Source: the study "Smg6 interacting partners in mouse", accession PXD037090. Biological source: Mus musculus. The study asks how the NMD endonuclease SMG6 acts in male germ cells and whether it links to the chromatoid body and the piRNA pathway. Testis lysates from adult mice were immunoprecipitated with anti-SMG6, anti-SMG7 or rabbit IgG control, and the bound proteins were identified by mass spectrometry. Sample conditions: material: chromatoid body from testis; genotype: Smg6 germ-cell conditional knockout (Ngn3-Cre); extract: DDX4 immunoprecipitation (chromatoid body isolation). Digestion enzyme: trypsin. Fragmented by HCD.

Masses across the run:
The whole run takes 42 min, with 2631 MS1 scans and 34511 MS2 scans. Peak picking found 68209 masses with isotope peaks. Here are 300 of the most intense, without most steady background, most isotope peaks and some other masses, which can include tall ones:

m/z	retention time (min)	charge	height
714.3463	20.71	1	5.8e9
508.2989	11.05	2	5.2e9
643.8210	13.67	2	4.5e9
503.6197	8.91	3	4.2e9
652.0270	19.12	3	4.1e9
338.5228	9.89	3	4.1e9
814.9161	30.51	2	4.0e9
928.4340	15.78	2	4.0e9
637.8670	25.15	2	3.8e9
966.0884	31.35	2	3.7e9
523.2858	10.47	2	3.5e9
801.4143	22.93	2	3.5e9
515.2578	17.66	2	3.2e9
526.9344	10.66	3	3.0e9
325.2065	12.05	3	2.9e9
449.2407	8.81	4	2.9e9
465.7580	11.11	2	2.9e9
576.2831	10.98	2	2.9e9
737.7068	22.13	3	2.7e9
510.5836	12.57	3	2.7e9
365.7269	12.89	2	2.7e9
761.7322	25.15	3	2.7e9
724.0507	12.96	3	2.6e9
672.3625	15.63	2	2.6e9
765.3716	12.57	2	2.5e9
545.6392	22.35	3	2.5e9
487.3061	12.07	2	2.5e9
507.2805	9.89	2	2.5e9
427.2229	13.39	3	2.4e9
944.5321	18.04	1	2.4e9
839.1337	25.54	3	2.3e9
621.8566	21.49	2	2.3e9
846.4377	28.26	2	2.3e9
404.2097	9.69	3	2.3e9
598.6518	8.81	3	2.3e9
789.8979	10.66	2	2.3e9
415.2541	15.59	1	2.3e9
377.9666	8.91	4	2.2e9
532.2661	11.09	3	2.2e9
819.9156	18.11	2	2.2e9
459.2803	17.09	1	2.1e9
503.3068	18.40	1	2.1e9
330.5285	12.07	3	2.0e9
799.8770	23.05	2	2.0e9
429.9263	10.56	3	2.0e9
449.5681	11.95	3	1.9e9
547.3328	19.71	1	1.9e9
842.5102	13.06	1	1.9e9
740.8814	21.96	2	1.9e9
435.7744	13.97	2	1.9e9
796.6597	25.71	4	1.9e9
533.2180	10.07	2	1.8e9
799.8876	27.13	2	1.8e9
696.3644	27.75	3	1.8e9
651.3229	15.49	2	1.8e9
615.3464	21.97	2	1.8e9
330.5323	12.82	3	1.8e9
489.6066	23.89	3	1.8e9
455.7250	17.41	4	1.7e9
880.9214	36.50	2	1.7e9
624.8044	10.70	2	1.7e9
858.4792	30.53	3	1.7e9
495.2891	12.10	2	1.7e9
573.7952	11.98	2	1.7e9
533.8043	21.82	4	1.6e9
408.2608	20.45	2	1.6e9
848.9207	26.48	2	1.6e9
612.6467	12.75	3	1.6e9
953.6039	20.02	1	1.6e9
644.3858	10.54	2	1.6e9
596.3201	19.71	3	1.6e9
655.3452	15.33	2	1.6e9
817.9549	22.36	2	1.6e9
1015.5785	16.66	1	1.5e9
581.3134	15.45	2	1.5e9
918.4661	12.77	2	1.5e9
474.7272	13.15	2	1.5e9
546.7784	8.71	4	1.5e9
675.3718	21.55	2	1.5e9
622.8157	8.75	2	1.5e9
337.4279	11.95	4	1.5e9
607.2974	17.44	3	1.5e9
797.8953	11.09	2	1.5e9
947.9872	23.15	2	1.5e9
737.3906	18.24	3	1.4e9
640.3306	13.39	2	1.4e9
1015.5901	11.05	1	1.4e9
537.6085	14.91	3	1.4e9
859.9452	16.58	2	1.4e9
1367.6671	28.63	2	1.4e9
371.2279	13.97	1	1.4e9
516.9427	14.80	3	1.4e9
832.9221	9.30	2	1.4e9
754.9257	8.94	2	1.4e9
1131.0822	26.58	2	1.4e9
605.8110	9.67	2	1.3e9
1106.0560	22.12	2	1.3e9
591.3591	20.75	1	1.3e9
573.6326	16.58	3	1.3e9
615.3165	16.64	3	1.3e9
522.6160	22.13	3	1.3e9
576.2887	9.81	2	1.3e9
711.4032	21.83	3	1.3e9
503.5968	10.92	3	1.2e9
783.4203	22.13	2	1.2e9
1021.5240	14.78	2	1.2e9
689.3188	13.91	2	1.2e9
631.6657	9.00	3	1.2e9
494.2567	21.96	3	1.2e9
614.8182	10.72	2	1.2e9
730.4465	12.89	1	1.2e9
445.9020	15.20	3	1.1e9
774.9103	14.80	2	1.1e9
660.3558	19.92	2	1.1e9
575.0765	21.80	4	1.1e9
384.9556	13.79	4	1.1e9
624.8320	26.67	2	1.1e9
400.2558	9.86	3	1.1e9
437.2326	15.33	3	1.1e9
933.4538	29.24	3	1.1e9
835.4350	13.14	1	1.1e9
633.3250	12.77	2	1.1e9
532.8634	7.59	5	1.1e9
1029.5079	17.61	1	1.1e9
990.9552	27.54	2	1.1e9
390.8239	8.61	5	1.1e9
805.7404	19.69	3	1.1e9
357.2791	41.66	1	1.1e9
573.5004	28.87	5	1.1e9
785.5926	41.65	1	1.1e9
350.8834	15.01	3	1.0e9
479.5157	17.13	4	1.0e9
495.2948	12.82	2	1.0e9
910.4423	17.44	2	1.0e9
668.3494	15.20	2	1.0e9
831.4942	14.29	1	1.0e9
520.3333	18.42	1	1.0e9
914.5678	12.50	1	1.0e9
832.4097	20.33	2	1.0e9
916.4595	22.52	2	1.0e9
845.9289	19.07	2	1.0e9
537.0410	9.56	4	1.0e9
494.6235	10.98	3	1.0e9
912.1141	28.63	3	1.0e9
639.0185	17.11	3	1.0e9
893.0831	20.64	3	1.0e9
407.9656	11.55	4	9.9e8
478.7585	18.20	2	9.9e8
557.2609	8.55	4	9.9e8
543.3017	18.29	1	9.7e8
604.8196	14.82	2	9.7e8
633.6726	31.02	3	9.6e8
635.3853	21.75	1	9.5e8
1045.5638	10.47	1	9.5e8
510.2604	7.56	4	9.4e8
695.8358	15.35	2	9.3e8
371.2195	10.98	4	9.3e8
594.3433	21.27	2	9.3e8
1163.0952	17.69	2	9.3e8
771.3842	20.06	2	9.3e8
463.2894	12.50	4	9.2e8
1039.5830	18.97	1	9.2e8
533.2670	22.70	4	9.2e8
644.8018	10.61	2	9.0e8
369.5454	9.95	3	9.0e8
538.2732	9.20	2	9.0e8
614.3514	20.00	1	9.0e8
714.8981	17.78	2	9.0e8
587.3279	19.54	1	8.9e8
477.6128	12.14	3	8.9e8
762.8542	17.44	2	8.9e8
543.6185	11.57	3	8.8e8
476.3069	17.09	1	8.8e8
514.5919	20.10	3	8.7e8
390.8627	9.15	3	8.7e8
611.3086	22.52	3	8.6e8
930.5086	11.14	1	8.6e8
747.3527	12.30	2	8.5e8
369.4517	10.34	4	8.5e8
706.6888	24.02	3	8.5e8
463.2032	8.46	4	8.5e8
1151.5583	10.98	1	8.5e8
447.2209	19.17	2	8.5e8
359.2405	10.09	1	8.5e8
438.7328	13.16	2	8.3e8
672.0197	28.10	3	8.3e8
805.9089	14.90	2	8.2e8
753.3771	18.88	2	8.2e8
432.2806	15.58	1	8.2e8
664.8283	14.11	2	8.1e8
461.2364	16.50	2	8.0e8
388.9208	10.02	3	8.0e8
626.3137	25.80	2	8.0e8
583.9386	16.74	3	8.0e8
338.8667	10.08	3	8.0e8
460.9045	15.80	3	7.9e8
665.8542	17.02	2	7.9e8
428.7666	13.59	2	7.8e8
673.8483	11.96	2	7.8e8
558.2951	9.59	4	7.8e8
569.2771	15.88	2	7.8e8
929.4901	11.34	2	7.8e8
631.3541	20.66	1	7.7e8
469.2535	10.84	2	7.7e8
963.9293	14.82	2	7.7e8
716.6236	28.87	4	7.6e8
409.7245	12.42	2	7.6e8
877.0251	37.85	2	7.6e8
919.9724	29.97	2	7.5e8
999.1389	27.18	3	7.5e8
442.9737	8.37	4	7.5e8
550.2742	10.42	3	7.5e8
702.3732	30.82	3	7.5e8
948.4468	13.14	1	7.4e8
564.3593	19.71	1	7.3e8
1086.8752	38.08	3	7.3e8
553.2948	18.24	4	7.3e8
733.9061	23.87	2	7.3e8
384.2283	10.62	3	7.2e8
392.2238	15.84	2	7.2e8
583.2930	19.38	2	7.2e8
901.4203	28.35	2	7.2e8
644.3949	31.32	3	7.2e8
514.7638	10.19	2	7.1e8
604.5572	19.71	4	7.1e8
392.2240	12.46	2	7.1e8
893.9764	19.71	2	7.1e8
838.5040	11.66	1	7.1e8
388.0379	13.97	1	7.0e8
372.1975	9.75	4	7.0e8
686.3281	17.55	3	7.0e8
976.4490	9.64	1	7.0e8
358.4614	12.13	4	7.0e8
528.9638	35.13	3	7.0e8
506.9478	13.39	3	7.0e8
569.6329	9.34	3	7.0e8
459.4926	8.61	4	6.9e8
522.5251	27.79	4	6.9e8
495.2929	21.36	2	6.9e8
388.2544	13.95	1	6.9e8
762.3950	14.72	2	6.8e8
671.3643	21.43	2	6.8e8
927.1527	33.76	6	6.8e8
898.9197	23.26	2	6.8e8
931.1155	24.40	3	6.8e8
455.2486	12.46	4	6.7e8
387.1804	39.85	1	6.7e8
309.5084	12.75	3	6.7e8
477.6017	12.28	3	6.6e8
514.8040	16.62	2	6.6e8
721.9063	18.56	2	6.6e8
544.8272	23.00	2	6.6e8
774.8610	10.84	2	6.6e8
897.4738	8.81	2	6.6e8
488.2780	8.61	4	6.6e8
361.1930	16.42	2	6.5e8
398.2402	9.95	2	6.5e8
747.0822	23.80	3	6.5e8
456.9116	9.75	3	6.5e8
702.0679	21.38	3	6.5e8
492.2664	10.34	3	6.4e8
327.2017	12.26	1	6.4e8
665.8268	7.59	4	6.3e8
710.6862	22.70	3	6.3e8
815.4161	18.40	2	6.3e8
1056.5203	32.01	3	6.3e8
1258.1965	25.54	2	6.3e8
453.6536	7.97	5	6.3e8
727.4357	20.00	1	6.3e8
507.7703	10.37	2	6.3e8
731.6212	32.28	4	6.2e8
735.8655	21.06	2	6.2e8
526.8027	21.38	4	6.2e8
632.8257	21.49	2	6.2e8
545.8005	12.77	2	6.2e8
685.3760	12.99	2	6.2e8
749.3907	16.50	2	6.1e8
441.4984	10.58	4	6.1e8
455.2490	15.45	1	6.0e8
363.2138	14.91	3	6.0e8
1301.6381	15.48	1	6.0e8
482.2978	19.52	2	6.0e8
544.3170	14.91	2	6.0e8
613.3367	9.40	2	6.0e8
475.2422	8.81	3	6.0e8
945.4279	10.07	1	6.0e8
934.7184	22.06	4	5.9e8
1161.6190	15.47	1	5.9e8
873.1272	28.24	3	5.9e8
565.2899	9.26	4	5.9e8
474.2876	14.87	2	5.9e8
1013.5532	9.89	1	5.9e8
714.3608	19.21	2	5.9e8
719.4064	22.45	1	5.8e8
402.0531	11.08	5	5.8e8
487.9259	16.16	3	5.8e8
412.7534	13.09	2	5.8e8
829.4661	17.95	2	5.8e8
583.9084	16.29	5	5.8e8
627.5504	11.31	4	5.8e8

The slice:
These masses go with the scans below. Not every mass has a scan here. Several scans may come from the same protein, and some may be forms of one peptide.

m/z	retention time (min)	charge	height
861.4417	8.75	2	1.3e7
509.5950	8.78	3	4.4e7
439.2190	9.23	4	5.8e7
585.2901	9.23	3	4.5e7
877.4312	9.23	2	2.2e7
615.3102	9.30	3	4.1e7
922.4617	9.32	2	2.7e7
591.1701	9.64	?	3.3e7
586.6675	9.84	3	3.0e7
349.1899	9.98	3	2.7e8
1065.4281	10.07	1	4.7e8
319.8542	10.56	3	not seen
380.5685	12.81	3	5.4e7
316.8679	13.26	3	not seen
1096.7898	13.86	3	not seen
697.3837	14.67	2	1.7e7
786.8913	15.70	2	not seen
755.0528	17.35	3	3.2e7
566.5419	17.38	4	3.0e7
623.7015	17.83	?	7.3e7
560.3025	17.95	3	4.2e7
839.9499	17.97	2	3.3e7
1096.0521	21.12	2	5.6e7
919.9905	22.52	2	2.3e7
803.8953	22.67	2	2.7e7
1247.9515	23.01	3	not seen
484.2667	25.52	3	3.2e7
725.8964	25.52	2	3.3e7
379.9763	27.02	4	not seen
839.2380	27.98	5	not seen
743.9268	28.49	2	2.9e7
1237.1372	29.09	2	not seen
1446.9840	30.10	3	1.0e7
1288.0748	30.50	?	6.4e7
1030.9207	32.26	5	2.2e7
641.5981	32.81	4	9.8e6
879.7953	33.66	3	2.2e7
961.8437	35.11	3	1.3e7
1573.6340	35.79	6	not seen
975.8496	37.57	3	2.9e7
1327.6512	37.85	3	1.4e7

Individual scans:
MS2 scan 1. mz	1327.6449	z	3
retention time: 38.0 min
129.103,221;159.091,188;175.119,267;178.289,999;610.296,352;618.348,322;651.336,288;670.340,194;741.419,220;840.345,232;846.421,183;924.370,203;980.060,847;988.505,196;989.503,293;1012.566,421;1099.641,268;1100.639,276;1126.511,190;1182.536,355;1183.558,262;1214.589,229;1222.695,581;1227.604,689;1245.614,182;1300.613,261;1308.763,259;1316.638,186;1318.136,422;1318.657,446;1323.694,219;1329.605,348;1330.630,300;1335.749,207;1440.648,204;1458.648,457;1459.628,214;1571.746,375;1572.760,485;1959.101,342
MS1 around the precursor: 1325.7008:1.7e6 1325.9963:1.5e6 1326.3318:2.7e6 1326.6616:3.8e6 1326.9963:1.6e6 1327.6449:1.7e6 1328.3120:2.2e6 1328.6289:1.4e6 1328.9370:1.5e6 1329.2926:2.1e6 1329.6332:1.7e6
Fragment annotation:
ion	m/z
y1 +R	175.12
y5	610.30
y7 +DD	840.35
y11	1182.54
y12 +F	1329.61
y13 +E	1458.65
y14 +I	1571.75
b13	1245.61
y13-H2O	1440.65
b13-H2O	1227.60
b20-NH3 2+	989.50
y14 M+1	1572.76
Sequence: GGGKTEVMVTEGVTTVAYTLDEGLIEFGTAIDDGNYTR picked at isotope +1
Confidence: 0.60
Alternative assignments: none found

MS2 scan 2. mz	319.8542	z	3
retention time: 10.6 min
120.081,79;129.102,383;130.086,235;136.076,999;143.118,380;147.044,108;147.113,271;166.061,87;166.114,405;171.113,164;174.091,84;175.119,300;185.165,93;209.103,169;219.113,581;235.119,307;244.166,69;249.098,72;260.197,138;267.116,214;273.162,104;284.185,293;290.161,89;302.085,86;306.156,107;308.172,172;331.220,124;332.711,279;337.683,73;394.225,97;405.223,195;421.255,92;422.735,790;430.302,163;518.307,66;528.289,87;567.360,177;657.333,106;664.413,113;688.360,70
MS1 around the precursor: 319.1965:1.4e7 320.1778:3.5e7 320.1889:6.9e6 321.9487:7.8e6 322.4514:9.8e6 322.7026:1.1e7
Fragment annotation:
ion	m/z
y1 +R	175.12
y2 +R	331.22
y2 2+	166.11
y4 2+ +VD	273.16
y5 2+ +E	337.68
y6 2+ +L	394.23
y7 2+ +G	422.74
b2 +IG	171.11
y4-NH3	528.29
y5-NH3	657.33
a2	143.12
Sequence: IGLEVDRR
Confidence: 0.99
Alternative assignments: none found

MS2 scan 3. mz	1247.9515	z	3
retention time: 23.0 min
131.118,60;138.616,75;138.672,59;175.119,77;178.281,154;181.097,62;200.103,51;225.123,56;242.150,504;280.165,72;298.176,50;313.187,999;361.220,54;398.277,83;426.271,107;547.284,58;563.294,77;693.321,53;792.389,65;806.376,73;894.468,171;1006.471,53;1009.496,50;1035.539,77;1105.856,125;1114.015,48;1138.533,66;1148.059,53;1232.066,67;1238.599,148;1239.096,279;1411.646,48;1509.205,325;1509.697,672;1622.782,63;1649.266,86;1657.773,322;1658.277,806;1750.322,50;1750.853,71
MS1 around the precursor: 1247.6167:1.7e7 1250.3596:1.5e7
Fragment annotation:
ion	m/z
y1 +R	175.12
y3 +SV	361.22
y5 +GE	547.28
y8 +YAL	894.47
y9 +D	1009.50
y10 +E	1138.53
y14	1622.78
y27 2+	1509.21
y30 2+ +PTV	1657.77
b2 +IQ	242.15
b3 +A	313.19
b4 +L	426.27
y30-NH3 2+	1649.27
b2-NH3	225.12
a4	398.28
QA internal	200.10
PTV-H2O internal	280.17
PTV internal	298.18
PVTEEH internal	693.32
y27 2+ M+1	1509.70
y30 2+ M+1	1658.28
Sequence: IQALPTVPVTEEHVGSGLEC[Carbamidomethyl]PVC[Carbamidomethyl]KEDYALGESVR picked at isotope +2
Confidence: 0.90
Alternative assignments: none found

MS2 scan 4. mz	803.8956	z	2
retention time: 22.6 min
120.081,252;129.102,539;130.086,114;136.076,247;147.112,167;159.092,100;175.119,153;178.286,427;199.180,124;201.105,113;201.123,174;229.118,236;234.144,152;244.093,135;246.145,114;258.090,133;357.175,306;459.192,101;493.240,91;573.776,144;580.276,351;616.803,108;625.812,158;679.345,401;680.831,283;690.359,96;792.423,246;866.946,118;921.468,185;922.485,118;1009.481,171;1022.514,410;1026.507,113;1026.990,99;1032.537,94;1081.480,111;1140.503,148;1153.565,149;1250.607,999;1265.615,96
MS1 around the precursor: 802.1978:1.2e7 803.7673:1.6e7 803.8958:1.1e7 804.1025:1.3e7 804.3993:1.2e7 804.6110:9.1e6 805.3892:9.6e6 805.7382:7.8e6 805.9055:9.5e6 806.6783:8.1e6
Fragment annotation:
ion	m/z
y1 +K	147.11
y2 +S	234.14
y4 +C[Carbamidomethyl]V	493.24
y5 +S	580.28
y6 +V	679.35
y7 +I	792.42
y8 +E	921.47
y9 +T	1022.51
y10 +M	1153.57
y11 +P	1250.61
y11 2+	625.81
b2 +LD	229.12
b3 +Q	357.18
y1-H2O	129.10
y1-NH3	130.09
y11-H2O 2+	616.80
y12-H2O 2+	680.83
a2	201.12
DQ internal	244.09
PMTE internal	459.19
Sequence: LDQPMTEIVSC[Carbamidomethyl]VSK
Confidence: 0.99
Alternative assignments: none found

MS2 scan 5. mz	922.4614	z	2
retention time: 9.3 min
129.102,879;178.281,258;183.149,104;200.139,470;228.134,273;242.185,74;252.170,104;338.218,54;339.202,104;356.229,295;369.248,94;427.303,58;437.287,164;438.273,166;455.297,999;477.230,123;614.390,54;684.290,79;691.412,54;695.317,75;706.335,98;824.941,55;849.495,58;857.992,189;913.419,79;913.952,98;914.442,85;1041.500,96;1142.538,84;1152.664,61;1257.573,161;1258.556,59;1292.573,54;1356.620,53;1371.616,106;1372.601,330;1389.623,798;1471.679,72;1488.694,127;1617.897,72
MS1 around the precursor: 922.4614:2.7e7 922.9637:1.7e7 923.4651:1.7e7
Fragment annotation:
ion	m/z
y4	477.23
y6 +TQ	706.34
y12	1292.57
y13 +P	1389.62
y13 2+	695.32
y14 +V	1488.69
b2 +NL	228.13
b3 +K	356.23
b4 +V	455.30
y13-H2O	1371.62
y13-NH3	1372.60
b3-H2O	338.22
b3-NH3	339.20
b4-H2O	437.29
b4-NH3	438.27
a2	200.14
a4	427.30
p-NH3 2+	913.95
LK internal	242.19
Sequence: NLKVPSGQNAETQKTDN
Confidence: 0.90
Alternative assignments: none found

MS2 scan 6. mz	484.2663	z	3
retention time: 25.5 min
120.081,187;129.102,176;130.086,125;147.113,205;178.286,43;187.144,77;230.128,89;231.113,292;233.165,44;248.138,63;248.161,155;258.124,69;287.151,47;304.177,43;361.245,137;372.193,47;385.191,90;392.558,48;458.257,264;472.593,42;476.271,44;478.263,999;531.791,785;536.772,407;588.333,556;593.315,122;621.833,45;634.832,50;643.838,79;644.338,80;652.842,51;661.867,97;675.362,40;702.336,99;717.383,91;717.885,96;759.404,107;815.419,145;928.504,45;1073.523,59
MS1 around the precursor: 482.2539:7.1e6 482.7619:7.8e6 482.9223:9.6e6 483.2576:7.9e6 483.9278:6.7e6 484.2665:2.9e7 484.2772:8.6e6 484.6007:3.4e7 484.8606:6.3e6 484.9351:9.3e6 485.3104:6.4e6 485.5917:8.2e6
Fragment annotation:
ion	m/z
y1 +K	147.11
y2 +T	248.16
y3 +I	361.25
y4 +D	476.27
y6 +PW	759.40
y7 2+ +R	458.26
y8 2+ +F	531.79
y9 2+ +L	588.33
y9 3+	392.56
y10 2+ +F	661.87
b10 2+	652.84
y1-H2O	129.10
y1-NH3	130.09
y4-NH3 2+	230.13
y5-H2O	644.34
b2-H2O	258.12
b3-NH3	372.19
b5-NH3	675.36
b8-NH3	1073.52
b8-H2O 2+	536.77
b9-H2O 2+	593.32
b10-H2O 2+	643.84
a2	248.14
p-H2O 3+	478.26
FR internal	304.18
Imm-F	120.08
Sequence: QFLFRPWDITK
Confidence: 0.99
Alternative assignments: none found

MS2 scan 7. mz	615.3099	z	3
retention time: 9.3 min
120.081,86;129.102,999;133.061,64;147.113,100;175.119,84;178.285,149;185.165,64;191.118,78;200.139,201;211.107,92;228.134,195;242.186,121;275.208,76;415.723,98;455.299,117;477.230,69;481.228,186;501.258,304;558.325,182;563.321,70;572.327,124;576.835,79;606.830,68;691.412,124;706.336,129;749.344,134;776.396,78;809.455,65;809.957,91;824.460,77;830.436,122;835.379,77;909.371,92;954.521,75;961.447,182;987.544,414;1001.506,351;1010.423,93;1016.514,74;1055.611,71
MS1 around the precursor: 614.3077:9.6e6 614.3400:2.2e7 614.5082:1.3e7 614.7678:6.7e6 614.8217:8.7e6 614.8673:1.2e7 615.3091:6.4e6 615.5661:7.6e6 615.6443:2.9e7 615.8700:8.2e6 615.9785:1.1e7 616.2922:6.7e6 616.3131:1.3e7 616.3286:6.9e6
The same neutral mass as scan 5, at another charge and at about the same time. The peaks in common include scan 5's b2, b4, y4 and y6.
Fragment annotation:
ion	m/z
y1 +N	133.06
y4 +KTD	477.23
y6 +TQ	706.34
y7 +E	835.38
b2 +NL	228.13
b4 +KV	455.30
b8	824.46
b2-NH3	211.11
a2	200.14
Sequence: NLKVPSGQNAETQKTDN
Confidence: 0.90
Alternative assignments: none found

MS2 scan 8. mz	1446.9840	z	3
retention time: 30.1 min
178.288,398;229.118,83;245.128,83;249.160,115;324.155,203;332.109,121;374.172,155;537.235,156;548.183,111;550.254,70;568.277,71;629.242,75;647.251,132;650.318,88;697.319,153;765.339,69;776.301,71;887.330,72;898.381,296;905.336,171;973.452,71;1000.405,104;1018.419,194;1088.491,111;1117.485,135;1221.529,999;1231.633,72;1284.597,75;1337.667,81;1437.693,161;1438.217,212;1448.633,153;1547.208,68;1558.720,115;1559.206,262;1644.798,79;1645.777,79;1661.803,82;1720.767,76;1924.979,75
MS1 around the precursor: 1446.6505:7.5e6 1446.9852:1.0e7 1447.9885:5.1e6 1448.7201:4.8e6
Fragment annotation:
ion	m/z
y7	898.38
y10 +PPE	1221.53
b5	548.18
b6 +V	647.25
b7 +E	776.30
b8 +E	905.34
b9 +L	1018.42
b10 +V	1117.49
b6-H2O	629.24
b8-H2O	887.33
b9-H2O	1000.41
VE internal	229.12
PF internal	245.13
PEP internal	324.16
SED internal	332.11
EPF internal	374.17
PFEY internal	537.24
PEPPE internal	550.25
PPEPF internal	568.28
PFEYI internal	650.32
PPEPFE internal	697.32
PFEYID internal	765.34
Sequence: DTSEDVEELVEPVAAHGPKIEEEEQEPEPPEPFEYIDD picked at isotope +2
Confidence: 0.35
Alternative assignments: DTSEDVEELVEPVAAHGPKIEEEEQ[Deamidated]EPEPPEPFEYIDD picked at isotope +1 [0.25]
Either deamidation, or the instrument picked a heavier isotope.

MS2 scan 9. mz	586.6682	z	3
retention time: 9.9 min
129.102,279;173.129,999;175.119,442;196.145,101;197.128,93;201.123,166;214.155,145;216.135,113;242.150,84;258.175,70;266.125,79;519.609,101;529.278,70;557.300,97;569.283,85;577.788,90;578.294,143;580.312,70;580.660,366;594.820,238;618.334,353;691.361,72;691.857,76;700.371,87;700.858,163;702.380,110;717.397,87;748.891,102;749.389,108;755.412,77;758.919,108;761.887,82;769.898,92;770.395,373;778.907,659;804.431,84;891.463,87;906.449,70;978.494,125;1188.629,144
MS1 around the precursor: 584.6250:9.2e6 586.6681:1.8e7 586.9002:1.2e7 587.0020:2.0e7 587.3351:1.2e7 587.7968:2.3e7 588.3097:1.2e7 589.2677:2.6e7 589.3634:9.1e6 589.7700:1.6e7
Fragment annotation:
ion	m/z
y1 +R	175.12
y5	618.33
y6 +V	717.40
y7 +S	804.43
y8 +S	891.46
y9 +S	978.49
y11 +PL	1188.63
y11 2+	594.82
y13 2+ +SK	702.38
y14 2+ +I	758.92
b2 +QL	242.15
y6-NH3	700.37
a2	214.16
p-H2O 3+	580.66
Sequence: QLISKPLSSSVSNNKR
Confidence: 0.99
Alternative assignments: none found

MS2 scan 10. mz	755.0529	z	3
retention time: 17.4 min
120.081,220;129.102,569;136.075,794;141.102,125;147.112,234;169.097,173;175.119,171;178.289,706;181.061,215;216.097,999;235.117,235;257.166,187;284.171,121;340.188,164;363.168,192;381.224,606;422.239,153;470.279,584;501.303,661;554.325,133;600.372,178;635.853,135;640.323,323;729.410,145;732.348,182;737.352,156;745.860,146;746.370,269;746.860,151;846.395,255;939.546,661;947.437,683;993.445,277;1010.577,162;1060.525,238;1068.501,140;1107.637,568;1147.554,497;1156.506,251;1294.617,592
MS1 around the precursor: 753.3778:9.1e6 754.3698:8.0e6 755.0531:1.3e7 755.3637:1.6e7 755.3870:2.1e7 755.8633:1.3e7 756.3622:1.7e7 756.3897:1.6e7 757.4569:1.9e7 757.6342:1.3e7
Fragment annotation:
ion	m/z
y1 +K	147.11
y4 +PKE	501.30
y5 +V	600.37
y6 +E	729.41
y8 +PL	939.55
y8 2+	470.28
y9 +A	1010.58
y10 +P	1107.64
y10 2+	554.33
y11 2+ +Y	635.85
b9	993.45
b10 +Y	1156.51
y1-H2O	129.10
PLE internal	340.19
Imm-F	120.08
Imm-Y	136.08
Sequence: SNC[Carbamidomethyl]KPSTFAYPAPLEVPKEK
Confidence: 0.90
Alternative assignments: none found
Probably mixed in: SQFSLTNGMYPHK [z=2] - b2 216.10, y2 284.17, b3 363.17, y3 381.22, y6 732.35, y7 846.40, y8 947.44, y9 1060.53, y10 1147.55, y11 1294.62

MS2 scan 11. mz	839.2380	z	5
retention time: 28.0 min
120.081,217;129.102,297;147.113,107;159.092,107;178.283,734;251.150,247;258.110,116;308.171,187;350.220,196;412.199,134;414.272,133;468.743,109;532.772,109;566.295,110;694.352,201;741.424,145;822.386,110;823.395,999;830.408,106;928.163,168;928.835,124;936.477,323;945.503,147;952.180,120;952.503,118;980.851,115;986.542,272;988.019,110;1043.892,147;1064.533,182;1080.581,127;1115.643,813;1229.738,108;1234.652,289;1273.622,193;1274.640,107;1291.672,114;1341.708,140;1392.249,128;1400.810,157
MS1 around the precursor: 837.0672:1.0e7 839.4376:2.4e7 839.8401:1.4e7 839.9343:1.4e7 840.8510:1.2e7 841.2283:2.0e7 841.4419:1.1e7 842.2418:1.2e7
Fragment annotation:
ion	m/z
y1 +K	147.11
y10	1115.64
y13 +TAL	1400.81
y25 3+	928.16
y27 3+ +SA	980.85
b2 +IH	251.15
b3 +V	350.22
b5 +SE	566.30
b6 +Q	694.35
b7 +E	823.40
b7 2+	412.20
b8 +L	936.48
b8 2+	468.74
b9 +Q	1064.53
b9 2+	532.77
y1-H2O	129.10
EQ internal	258.11
LKTA internal	414.27
Imm-F	120.08
Sequence: IHVSEQELQSTSATTIDDSHLEELKTALPTPDKLLGFK
Confidence: 0.90
Alternative assignments: none found

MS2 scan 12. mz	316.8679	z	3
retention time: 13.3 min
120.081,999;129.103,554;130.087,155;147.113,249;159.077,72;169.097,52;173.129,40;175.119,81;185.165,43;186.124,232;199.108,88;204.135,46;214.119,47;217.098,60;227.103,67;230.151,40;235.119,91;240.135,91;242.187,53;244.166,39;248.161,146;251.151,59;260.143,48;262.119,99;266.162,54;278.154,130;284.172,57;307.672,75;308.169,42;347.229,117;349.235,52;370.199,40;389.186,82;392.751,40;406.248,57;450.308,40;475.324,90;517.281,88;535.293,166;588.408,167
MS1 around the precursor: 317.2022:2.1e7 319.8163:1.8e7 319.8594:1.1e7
Fragment annotation:
ion	m/z
y1 +K	147.11
y2 +T	248.16
y3 +V	347.23
y4 +K	475.32
y5 +L	588.41
b2 +FN	262.12
y1-H2O	129.10
y1-NH3	130.09
y2-H2O	230.15
y7-NH3 2+	392.75
NV-CO internal	186.12
NV internal	214.12
LK internal	242.19
Imm-F	120.08
Sequence: FNVLKVTK
Confidence: 0.99
Alternative assignments: none found

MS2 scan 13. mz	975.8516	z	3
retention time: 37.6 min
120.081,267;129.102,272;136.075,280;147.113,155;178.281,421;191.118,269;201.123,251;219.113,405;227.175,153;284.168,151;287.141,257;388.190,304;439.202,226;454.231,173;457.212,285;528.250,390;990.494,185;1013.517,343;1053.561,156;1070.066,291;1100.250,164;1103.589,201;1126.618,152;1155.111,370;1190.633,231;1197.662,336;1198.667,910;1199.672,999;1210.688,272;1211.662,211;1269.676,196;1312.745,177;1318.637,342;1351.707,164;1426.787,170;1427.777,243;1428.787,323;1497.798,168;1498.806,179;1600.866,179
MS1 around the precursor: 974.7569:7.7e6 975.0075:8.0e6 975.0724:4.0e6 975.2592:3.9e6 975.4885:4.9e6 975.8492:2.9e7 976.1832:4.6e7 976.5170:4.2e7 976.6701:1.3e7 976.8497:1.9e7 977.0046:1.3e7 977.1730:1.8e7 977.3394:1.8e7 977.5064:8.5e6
Fragment annotation:
ion	m/z
y1 +K	147.11
y2 +H	284.17
y10	1210.69
y17 2+	1013.52
y18 2+ +I	1070.07
y19 2+ +I	1126.62
y20 2+ +G	1155.11
y21 2+ +A	1190.63
y23 2+ +SA	1269.68
b2 +[Acetyl]-MI	287.14
b3 +T	388.19
y1-H2O	129.10
b4-H2O	457.21
b5-H2O	528.25
Imm-F	120.08
Sequence: [Acetyl]-MITSAAGIISLLDEEEPQLKEFALHK
Confidence: 0.90
Alternative assignments: none found

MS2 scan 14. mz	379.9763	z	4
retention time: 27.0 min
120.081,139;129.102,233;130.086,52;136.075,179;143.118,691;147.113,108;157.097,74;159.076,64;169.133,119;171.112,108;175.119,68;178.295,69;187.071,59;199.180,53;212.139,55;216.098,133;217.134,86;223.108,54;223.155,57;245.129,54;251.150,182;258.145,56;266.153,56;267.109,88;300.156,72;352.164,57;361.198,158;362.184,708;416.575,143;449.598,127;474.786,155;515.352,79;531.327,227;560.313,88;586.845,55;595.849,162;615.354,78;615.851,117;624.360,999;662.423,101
Fragment annotation:
ion	m/z
y1 +K	147.11
y7 2+	474.79
y8 2+ +I	531.33
y9 2+ +E	595.85
y10 2+ +G	624.36
y10 3+	416.58
y11 3+ +V	449.60
b2 +GL	171.11
y1-H2O	129.10
y1-NH3	130.09
y2-NH3	258.15
y9-H2O 2+	586.85
y10-H2O 2+	615.35
y10-NH3 2+	615.85
a2	143.12
VG internal	157.10
GE-CO internal	159.08
GE internal	187.07
GEI internal	300.16
Imm-F	120.08
Sequence: GLVGEIIKRFEQK
Confidence: 0.99
Alternative assignments: none found

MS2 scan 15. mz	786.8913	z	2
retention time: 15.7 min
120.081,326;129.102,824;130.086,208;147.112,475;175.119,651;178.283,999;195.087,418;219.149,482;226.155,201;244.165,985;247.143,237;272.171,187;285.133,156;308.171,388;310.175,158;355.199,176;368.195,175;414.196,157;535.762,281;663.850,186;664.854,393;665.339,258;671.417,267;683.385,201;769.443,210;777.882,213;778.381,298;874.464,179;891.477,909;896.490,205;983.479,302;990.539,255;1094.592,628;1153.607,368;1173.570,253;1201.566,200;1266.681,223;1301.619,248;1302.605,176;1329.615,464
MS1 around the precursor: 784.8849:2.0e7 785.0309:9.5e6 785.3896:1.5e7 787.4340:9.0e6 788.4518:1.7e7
Fragment annotation:
ion	m/z
y1 +K	147.11
y2 +P	244.17
b7	983.48
b8 2+ +S	535.76
b9 +M	1201.57
b10 +Q	1329.62
y1-H2O	129.10
y1-NH3	130.09
y2-H2O	226.16
y3-NH3	355.20
a10	1301.62
p-H2O 2+	777.88
p-NH3 2+	778.38
Imm-F	120.08
Sequence: WRQHFLDSMQPK
Confidence: 0.90
Alternative assignments: none found

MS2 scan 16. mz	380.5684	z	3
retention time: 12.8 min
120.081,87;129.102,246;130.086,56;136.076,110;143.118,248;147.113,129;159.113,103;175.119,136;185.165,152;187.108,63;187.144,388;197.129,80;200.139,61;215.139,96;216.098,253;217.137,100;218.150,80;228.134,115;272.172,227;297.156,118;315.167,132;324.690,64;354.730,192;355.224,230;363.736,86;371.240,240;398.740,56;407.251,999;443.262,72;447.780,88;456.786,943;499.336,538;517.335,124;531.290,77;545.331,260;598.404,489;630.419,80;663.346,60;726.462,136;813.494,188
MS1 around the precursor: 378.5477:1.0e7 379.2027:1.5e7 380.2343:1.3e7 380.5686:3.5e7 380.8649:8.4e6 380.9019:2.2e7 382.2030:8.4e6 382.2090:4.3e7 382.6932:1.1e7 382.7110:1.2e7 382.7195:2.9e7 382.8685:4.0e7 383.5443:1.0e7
Fragment annotation:
ion	m/z
y1 +R	175.12
y2 +P	272.17
y3 +V	371.24
y4 +K	499.34
y5 +V	598.40
y6 +Q	726.46
y6 2+	363.74
y7 +S	813.49
y7 2+	407.25
y8 2+ +V	456.79
b3 +GGI	228.13
y6-NH3 2+	355.22
y7-NH3 2+	398.74
y8-H2O 2+	447.78
a3	200.14
VS-CO internal	159.11
VS internal	187.11
VP internal	197.13
SQ internal	216.10
VSQ-H2O internal	297.16
VSQ internal	315.17
SQVK internal	443.26
Sequence: GGIVSQVKVPR
Confidence: 0.99
Alternative assignments: none found

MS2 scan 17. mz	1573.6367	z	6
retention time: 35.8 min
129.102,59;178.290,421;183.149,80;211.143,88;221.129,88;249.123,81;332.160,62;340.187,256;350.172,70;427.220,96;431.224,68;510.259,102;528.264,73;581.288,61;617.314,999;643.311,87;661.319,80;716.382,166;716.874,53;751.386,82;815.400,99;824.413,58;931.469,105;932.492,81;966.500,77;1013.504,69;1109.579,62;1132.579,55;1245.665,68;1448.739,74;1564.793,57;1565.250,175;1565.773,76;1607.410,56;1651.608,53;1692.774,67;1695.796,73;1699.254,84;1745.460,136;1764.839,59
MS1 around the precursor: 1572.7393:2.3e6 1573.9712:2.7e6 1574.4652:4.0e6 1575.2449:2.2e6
Fragment annotation: none made
Sequence: no confident match

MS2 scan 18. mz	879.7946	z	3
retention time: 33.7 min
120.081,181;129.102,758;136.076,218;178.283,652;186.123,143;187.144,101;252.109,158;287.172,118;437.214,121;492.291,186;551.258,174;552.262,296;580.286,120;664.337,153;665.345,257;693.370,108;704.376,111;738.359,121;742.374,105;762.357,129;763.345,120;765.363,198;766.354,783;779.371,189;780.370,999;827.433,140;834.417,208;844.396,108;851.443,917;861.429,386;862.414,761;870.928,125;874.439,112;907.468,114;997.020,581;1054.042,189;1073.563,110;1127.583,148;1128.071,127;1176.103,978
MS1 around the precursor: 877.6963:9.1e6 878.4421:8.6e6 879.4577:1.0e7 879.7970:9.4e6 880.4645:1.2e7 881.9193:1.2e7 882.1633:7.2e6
Fragment annotation:
ion	m/z
y4	492.29
y17 2+	997.02
y18 2+ +N	1054.04
y19 2+ +F	1127.58
y20 2+ +P	1176.10
b3 +TGK	287.17
b7	742.37
b19 2+	1073.56
y7-NH3	861.43
Imm-F	120.08
Imm-Y	136.08
Sequence: TGKPFNPLLGETYELVRDDLGFR
Confidence: 0.90
Alternative assignments: none found

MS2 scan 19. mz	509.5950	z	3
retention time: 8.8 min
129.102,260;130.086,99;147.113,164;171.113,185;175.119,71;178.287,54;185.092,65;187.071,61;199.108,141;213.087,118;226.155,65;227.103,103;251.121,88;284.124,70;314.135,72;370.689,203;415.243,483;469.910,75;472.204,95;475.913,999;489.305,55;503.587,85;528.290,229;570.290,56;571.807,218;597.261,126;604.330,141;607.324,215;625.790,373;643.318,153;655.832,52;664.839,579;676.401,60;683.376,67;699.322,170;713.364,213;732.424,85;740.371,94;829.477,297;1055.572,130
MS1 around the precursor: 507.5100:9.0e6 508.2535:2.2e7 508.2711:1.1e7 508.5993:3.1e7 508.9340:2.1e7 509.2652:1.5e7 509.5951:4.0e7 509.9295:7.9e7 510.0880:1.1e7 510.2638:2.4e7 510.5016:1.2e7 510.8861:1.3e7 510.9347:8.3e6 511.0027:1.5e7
Fragment annotation:
ion	m/z
y1 +K	147.11
y4 +QTL	489.31
y5 +D	604.33
y6 +K	732.42
y7 +P	829.48
y7 2+	415.24
y9 +PE	1055.57
y9 2+	528.29
y10 2+ +S	571.81
y11 2+ +A	607.32
y12 2+ +D	664.84
y13 2+ +P	713.36
y13 3+	475.91
b2 +TP	199.11
b3 +D	314.14
b5 +AS	472.20
y1-H2O	129.10
y1-NH3	130.09
y12-H2O 2+	655.83
a2	171.11
p-H2O 3+	503.59
SP internal	185.09
DA internal	187.07
PD internal	213.09
PK internal	226.16
PE internal	227.10
PDA internal	284.12
PKDQT internal	570.29
PKDQTL internal	683.38
Sequence: TPDASPEPKDQTLK
Confidence: 0.99
Alternative assignments: none found

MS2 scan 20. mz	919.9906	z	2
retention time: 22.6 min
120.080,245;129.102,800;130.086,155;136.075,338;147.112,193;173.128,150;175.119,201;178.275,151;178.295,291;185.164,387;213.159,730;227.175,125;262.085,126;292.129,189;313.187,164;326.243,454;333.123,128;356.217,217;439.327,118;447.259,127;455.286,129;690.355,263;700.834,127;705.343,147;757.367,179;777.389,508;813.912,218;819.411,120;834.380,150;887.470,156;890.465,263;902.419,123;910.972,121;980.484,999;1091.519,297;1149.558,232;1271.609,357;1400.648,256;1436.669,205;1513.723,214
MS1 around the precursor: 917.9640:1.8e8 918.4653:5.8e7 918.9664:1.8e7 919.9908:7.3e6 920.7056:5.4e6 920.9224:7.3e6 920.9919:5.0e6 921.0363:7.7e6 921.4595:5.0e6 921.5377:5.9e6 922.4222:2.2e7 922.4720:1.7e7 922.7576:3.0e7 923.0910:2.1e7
Fragment annotation:
ion	m/z
y1 +K	147.11
y8	980.48
y10 +YQ	1271.61
y11 +E	1400.65
y11 2+	700.83
y12 +L	1513.72
y12 2+	757.37
y13 2+ +I	813.91
b2 +IV	213.16
b3 +I	326.24
b4 +L	439.33
y1-H2O	129.10
y1-NH3	130.09
y9-NH3	1091.52
a2	185.16
IL internal	227.18
YQ internal	292.13
PSK internal	313.19
ILE internal	356.22
VILE internal	455.29
Imm-F	120.08
Imm-Y	136.08
Sequence: IVILEYQPSKNMFEK
Confidence: 0.90
Alternative assignments: none found

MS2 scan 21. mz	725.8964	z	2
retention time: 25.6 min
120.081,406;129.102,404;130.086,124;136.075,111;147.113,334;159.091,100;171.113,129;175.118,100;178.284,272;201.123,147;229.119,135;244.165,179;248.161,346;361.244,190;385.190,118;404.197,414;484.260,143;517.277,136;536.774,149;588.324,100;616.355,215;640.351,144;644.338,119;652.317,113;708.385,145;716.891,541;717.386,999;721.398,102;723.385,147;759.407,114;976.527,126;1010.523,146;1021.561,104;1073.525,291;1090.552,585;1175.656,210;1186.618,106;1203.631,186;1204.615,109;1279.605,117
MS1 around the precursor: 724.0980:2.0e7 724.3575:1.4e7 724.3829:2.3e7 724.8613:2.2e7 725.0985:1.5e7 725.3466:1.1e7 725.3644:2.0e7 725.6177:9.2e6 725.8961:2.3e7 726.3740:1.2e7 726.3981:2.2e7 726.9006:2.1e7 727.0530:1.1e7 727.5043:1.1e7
The same neutral mass as scan 6, in a different charge state and at about the same time. Shared peaks include that scan's y1, y2, y3 and y6.
Fragment annotation:
ion	m/z
y1 +K	147.11
y2 +T	248.16
y3 +I	361.24
y6 +PWD	759.41
y9 +LFR	1175.66
b8	1090.55
b9 +I	1203.63
y1-H2O	129.10
y1-NH3	130.09
y5-H2O	644.34
b8-NH3	1073.53
b8-H2O 2+	536.77
p-H2O 2+	716.89
p-NH3 2+	717.39
DI-CO internal	201.12
DI internal	229.12
Imm-F	120.08
Imm-W	159.09
Sequence: QFLFRPWDITK
Confidence: 0.99
Alternative assignments: none found

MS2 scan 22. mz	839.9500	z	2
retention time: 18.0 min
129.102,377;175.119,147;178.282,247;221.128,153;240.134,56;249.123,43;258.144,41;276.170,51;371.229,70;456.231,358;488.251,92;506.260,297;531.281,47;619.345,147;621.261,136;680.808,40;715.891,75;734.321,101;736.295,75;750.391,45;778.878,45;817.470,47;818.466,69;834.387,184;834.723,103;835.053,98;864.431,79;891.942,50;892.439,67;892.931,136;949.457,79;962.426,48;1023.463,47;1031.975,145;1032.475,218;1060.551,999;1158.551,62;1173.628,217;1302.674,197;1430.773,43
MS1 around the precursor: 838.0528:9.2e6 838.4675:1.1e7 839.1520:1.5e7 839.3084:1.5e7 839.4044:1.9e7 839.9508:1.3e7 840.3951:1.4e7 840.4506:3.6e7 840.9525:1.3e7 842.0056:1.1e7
Fragment annotation:
ion	m/z
y1 +R	175.12
y6	750.39
y7 +N	864.43
y9 +PV	1060.55
y10 +L	1173.63
y11 +E	1302.67
y12 +K	1430.77
y12 2+	715.89
b2 +TF	249.12
b4 +KE	506.26
b5 +L	619.35
b4-H2O	488.25
a2	221.13
KE-H2O internal	240.13
KE internal	258.14
FK internal	276.17
KEL internal	371.23
Sequence: TFKELPVNAQNYVR
Confidence: 0.99
Alternative assignments: none found

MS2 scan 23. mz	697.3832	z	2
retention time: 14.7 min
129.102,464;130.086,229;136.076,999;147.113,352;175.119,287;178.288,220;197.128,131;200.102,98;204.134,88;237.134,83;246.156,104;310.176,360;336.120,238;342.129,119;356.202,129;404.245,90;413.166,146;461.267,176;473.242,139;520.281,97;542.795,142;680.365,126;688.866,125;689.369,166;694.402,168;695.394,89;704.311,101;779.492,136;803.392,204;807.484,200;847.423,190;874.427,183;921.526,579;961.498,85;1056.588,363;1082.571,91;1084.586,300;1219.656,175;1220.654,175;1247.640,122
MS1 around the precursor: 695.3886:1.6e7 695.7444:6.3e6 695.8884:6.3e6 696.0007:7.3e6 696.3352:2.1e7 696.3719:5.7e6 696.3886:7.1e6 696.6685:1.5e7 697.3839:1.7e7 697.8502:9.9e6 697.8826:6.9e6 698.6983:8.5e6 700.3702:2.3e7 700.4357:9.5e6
Fragment annotation:
ion	m/z
y1 +K	147.11
y2 +Y	310.18
y3 +Y	473.24
b2 +AQ	200.10
b3 +R	356.20
b7	694.40
b8 +L	807.48
b8 2+	404.25
b9 +N	921.53
b9 2+	461.27
b10 +Y	1084.59
b10 2+	542.80
b11 +Y	1247.64
y1-H2O	129.10
y1-NH3	130.09
a8	779.49
a10	1056.59
a11	1219.66
p-NH3 2+	688.87
Imm-Y	136.08
p-NH3 2+ M+1	689.37
a11 M+1	1220.65
Sequence: AQRPGLALNYYK
Confidence: 0.99
Alternative assignments: none found

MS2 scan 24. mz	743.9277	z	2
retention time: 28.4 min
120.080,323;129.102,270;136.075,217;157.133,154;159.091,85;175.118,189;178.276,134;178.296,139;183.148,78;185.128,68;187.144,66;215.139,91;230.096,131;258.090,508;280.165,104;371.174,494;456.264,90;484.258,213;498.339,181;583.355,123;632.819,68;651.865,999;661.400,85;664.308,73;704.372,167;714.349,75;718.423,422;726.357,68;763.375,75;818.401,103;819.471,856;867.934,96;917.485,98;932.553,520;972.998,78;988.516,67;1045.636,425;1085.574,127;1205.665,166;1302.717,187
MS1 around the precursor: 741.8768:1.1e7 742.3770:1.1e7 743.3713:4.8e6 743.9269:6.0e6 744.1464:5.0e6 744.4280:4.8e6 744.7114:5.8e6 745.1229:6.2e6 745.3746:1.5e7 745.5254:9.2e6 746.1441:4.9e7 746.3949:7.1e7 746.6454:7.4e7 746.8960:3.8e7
Fragment annotation:
ion	m/z
y1 +R	175.12
y4 +PIL	498.34
y5 +Y	661.40
y6 +G	718.42
y7 +T	819.47
y8 +I	932.55
y9 +L	1045.64
y10 +C[Carbamidomethyl]	1205.67
y11 +P	1302.72
y11 2+	651.87
b2 +AL	185.13
a2	157.13
IT-CO internal	187.14
IT internal	215.14
PC[Carbamidomethyl]-CO internal	230.10
PC[Carbamidomethyl] internal	258.09
LPC[Carbamidomethyl] internal	371.17
LPC[Carbamidomethyl]L internal	484.26
Imm-Y	136.08
Sequence: ALPC[Carbamidomethyl]LITGYPILR
Confidence: 0.99
Alternative assignments: none found

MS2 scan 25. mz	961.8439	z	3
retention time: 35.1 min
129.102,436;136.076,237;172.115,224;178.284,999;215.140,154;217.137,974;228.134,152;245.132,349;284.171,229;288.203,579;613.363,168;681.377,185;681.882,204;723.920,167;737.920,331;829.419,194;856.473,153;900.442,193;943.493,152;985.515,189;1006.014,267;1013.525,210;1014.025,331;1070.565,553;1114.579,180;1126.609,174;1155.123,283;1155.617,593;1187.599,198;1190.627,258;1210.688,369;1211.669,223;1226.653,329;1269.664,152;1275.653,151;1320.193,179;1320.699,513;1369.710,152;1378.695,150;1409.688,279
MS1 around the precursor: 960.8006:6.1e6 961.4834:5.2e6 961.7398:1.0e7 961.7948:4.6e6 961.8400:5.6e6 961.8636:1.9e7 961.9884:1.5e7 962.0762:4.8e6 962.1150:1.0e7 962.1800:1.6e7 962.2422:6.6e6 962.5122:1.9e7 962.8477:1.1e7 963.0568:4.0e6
Compared with scan 13, the neutral mass is about 42.02 Da lighter. Recurring here: scan 13's y2, y10, y17 2+, y19 2+, y20 2+, y21 2+ and y23 2+.
Fragment annotation:
ion	m/z
y2 +HK	284.17
y10	1210.69
y17 2+	1013.53
y19 2+ +II	1126.61
y20 2+ +G	1155.12
y21 2+ +A	1190.63
y23 2+ +SA	1269.66
y24 2+ +T	1320.19
b2 +MI	245.13
b20 2+	1070.57
y1-H2O	129.10
a2	217.14
y17 2+ M+1	1014.03
y20 2+ M+1	1155.62
y24 2+ M+1	1320.70
Sequence: MITSAAGIISLLDEEEPQLKEFALHK
Confidence: 0.90
Alternative assignments: none found

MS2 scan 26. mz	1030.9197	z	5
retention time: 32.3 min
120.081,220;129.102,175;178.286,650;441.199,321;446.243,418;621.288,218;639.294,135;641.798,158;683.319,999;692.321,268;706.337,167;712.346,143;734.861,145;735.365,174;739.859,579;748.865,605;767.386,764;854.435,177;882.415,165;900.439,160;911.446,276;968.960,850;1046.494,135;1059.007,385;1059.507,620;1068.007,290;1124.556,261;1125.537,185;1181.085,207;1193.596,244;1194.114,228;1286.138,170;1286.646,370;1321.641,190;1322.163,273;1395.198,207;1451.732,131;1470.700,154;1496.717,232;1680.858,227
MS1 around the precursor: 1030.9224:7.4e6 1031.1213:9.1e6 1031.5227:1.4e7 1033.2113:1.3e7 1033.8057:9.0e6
Fragment annotation: none made
Sequence: unassigned

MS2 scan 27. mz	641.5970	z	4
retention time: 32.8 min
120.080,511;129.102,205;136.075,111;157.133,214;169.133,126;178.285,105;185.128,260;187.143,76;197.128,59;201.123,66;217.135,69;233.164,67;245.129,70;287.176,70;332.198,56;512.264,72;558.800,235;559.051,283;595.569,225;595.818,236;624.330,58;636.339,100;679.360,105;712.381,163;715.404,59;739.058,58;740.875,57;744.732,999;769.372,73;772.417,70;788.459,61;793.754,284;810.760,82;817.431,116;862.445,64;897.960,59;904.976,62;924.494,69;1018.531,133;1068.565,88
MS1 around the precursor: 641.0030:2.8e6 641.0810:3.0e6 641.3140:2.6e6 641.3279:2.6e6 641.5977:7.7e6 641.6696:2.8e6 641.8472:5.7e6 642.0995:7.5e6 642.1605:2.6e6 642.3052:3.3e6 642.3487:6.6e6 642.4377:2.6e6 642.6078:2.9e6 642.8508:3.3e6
Fragment annotation:
ion	m/z
y8	924.49
y16 3+	636.34
y17 2+ +E	1018.53
y17 3+	679.36
y18 3+ +V	712.38
y19 3+ +P	744.73
y19 4+	558.80
y20 3+ +F	793.75
y20 4+	595.57
y21 3+ +A	817.43
b2 +LA	185.13
b3 +F	332.20
y1-H2O	129.10
b16-NH3 2+	897.96
a2	157.13
PV-CO internal	169.13
PV internal	197.13
FP-CO internal	217.14
FP internal	245.13
Imm-F	120.08
y19 4+ M+1	559.05
y20 4+ M+1	595.82
Sequence: LAFPVEVVRLEEAWGDHLVQQK
Confidence: 0.90
Alternative assignments: none found

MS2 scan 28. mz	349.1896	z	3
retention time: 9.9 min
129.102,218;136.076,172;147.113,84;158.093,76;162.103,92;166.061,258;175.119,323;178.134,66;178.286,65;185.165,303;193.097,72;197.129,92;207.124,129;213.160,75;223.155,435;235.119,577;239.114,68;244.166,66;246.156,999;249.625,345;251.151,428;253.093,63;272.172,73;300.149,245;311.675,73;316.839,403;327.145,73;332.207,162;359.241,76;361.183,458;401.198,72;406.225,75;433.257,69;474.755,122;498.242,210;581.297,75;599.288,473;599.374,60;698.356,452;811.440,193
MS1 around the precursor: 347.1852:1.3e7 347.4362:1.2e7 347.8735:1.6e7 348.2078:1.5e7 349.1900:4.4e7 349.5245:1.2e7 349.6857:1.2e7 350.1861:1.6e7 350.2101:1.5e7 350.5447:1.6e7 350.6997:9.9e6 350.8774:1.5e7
Fragment annotation:
ion	m/z
y1 +R	175.12
y2 +A	246.16
y3 +L	359.24
b2 +VL	213.16
y1-NH3	158.09
a2	185.17
Sequence: VLEESELAR
Confidence: 0.95
Alternative assignments: none found

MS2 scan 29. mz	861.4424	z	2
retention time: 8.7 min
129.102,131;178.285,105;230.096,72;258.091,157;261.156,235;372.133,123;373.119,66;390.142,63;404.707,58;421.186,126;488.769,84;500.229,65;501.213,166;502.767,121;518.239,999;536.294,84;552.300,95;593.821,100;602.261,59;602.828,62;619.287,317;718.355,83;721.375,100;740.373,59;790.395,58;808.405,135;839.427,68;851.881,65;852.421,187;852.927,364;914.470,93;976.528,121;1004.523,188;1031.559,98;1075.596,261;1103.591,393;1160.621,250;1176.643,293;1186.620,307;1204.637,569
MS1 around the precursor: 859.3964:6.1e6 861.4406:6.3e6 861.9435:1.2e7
Fragment annotation:
ion	m/z
y2 +NK	261.16
y3 +C[Carbamidomethyl]	421.19
y4 +P	518.24
y5 +T	619.29
y6 +V	718.36
y8 +PV	914.47
b4	536.29
b6 +GQ	721.38
b7 +S	808.41
b7 2+	404.71
b9 +PV	1004.52
b9 2+	502.77
b10 +V	1103.59
b10 2+	552.30
b11 +T	1204.64
b11 2+	602.83
y1-H2O	129.10
y4-H2O	500.23
y4-NH3	501.21
y5-NH3	602.26
b7-H2O	790.40
b11-H2O 2+	593.82
a9	976.53
a10	1075.60
a11	1176.64
p-NH3 2+	852.93
PC[Carbamidomethyl]-CO internal	230.10
PC[Carbamidomethyl] internal	258.09
PC[Carbamidomethyl]N internal	372.13
Sequence: RELHGQSPVVTPC[Carbamidomethyl]NK
Confidence: 0.99
Alternative assignments: none found

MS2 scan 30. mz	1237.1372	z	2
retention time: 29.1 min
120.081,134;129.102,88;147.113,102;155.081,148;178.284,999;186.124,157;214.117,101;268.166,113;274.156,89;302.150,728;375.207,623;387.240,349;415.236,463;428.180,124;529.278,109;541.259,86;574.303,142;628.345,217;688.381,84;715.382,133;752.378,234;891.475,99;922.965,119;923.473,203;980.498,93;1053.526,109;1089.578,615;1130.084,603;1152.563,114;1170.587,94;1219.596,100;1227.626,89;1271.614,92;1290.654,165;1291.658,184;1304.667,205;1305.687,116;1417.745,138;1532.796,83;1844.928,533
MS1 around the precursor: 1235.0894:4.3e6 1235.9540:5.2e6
Fragment annotation: none made
Sequence: no confident match
Seems to contain ions of: NVPGFLPTNDLSQPTGFLAQPMK [z=2] - y1 147.11, b2 214.12, y3 375.21, y5 574.30, b6 628.35, y8 891.48, y10 1089.58, y12 1304.67, y13 1417.75, y17 1844.93

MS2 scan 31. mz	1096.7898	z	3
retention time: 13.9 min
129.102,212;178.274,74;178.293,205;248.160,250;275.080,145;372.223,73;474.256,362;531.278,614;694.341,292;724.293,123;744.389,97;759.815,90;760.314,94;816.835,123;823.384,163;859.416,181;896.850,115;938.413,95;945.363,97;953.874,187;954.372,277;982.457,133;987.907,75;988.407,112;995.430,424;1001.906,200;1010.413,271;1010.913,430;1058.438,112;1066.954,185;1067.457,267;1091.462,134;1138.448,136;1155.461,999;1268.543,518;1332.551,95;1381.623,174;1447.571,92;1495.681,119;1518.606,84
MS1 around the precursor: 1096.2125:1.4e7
Fragment annotation: none made
Sequence: no peptide assigned

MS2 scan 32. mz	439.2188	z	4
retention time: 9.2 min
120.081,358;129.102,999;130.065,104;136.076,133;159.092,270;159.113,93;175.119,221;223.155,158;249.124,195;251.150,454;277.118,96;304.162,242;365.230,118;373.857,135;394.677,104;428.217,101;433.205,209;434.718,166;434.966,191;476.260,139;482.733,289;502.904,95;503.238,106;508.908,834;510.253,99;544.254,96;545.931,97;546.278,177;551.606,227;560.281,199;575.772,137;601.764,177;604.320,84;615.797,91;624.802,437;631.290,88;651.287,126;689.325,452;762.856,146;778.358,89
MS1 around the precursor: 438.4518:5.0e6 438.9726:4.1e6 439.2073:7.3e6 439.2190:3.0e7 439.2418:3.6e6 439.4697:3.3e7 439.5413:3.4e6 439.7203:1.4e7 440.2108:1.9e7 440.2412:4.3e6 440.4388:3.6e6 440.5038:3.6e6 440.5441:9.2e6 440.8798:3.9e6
Fragment annotation:
ion	m/z
y6	778.36
y8 2+ +SV	482.73
y9 2+ +W	575.77
b2 +HL	251.15
b4 +PQ	476.26
b5 +Q	604.32
y1-H2O	129.10
y10-NH3 2+	631.29
a2	223.16
p-H2O 4+	434.72
p-NH3 4+	434.97
Imm-W	159.09
Sequence: HLPQQWSVDHNHQK
Confidence: 0.90
Alternative assignments: none found

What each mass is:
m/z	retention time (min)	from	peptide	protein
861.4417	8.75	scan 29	RELHGQSPVVTPC[Carbamidomethyl]NK	Cpsf6
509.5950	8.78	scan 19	TPDASPEPKDQTLK	Psmd1
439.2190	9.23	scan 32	HLPQQWSVDHNHQK	Exd2
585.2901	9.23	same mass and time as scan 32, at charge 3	HLPQQWSVDHNHQK	Exd2
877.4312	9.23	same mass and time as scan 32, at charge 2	HLPQQWSVDHNHQK	Exd2
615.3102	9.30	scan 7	NLKVPSGQNAETQKTDN	Naa50
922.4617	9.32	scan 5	NLKVPSGQNAETQKTDN	Naa50
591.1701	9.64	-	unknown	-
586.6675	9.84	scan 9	QLISKPLSSSVSNNKR	Ythdc1
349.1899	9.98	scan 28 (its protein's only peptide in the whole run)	VLEESELAR	Ppp1r9b (rests on one peptide)
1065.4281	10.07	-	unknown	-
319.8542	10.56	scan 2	IGLEVDRR	Ythdc1
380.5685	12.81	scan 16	GGIVSQVKVPR	Uba1y
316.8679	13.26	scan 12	FNVLKVTK	Rps11
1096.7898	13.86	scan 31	unknown	-
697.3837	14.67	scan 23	AQRPGLALNYYK	Ift172
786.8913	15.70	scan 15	WRQHFLDSMQPK	Exd2
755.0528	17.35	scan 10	SNC[Carbamidomethyl]KPSTFAYPAPLEVPKEK	Psmd1
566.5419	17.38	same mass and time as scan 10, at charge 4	SNC[Carbamidomethyl]KPSTFAYPAPLEVPKEK	Psmd1
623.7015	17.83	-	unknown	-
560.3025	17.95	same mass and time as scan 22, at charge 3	TFKELPVNAQNYVR	Adss2
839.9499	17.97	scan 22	TFKELPVNAQNYVR	Adss2
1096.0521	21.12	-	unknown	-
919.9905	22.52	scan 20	IVILEYQPSKNMFEK	Sf3b3
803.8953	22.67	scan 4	LDQPMTEIVSC[Carbamidomethyl]VSK	Uba1y
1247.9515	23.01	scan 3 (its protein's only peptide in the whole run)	IQALPTVPVTEEHVGSGLEC[Carbamidomethyl]PVC[Carbamidomethyl]KEDYALGESVR picked at isotope +2	Rnf126 (rests on one peptide)
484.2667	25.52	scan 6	QFLFRPWDITK	Uba1y
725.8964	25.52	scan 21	QFLFRPWDITK	Uba1y
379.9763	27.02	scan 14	GLVGEIIKRFEQK	Nme2 (or a close relative)
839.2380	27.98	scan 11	IHVSEQELQSTSATTIDDSHLEELKTALPTPDKLLGFK	Uba1y
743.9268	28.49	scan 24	ALPC[Carbamidomethyl]LITGYPILR	Ift172
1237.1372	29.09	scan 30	unknown	-
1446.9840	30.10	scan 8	DTSEDVEELVEPVAAHGPKIEEEEQEPEPPEPFEYIDD picked at isotope +2 (only a guess)	Psmd1, if the peptide is right
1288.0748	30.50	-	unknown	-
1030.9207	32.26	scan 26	unknown	-
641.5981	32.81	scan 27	LAFPVEVVRLEEAWGDHLVQQK	Ift172
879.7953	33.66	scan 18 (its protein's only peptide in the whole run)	TGKPFNPLLGETYELVRDDLGFR	Osbpl1a (rests on one peptide)
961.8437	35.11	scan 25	MITSAAGIISLLDEEEPQLKEFALHK	Psmd1
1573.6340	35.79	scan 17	unknown	-
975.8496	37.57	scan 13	[Acetyl]-MITSAAGIISLLDEEEPQLKEFALHK	Psmd1
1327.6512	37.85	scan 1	GGGKTEVMVTEGVTTVAYTLDEGLIEFGTAIDDGNYTR picked at isotope +1 (uncertain)	Ift172, if the peptide is right

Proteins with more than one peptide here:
- Scans 2 and 9: 2 peptides of YTH domain-containing protein 1 (Ythdc1, E9Q5K9). These scans cover residues 68-83 and 155-162 of its 736 residues.
- Scans 4, 6, 11, 16 and 21: 4 peptides of Ubiquitin-like modifier-activating enzyme 1 Y (Uba1y, P31254). These scans cover residues 288-298, 515-525, 806-843 and 1011-1024 of its 1058 residues.
- Scans 10, 13, 19 and 25: 3 peptides of 26S proteasome non-ATPase regulatory subunit 1 (Psmd1, Q3TXS7). These scans cover residues 1-26, 311-324 and 804-823 of its 953 residues. Scan 8 may belong here too.
- Scans 15 and 32: 2 peptides of Exonuclease 3'-5' domain-containing protein 2 (Exd2, Q8VEG4). These scans cover residues 611-636 of its 650 residues.
- Scans 23, 24 and 27: 3 peptides of Intraflagellar transport protein 172 homolog (Ift172, Q6VH22). These scans cover residues 847-868, 1226-1237 and 1683-1695 of its 1749 residues. Scan 1 may belong here too.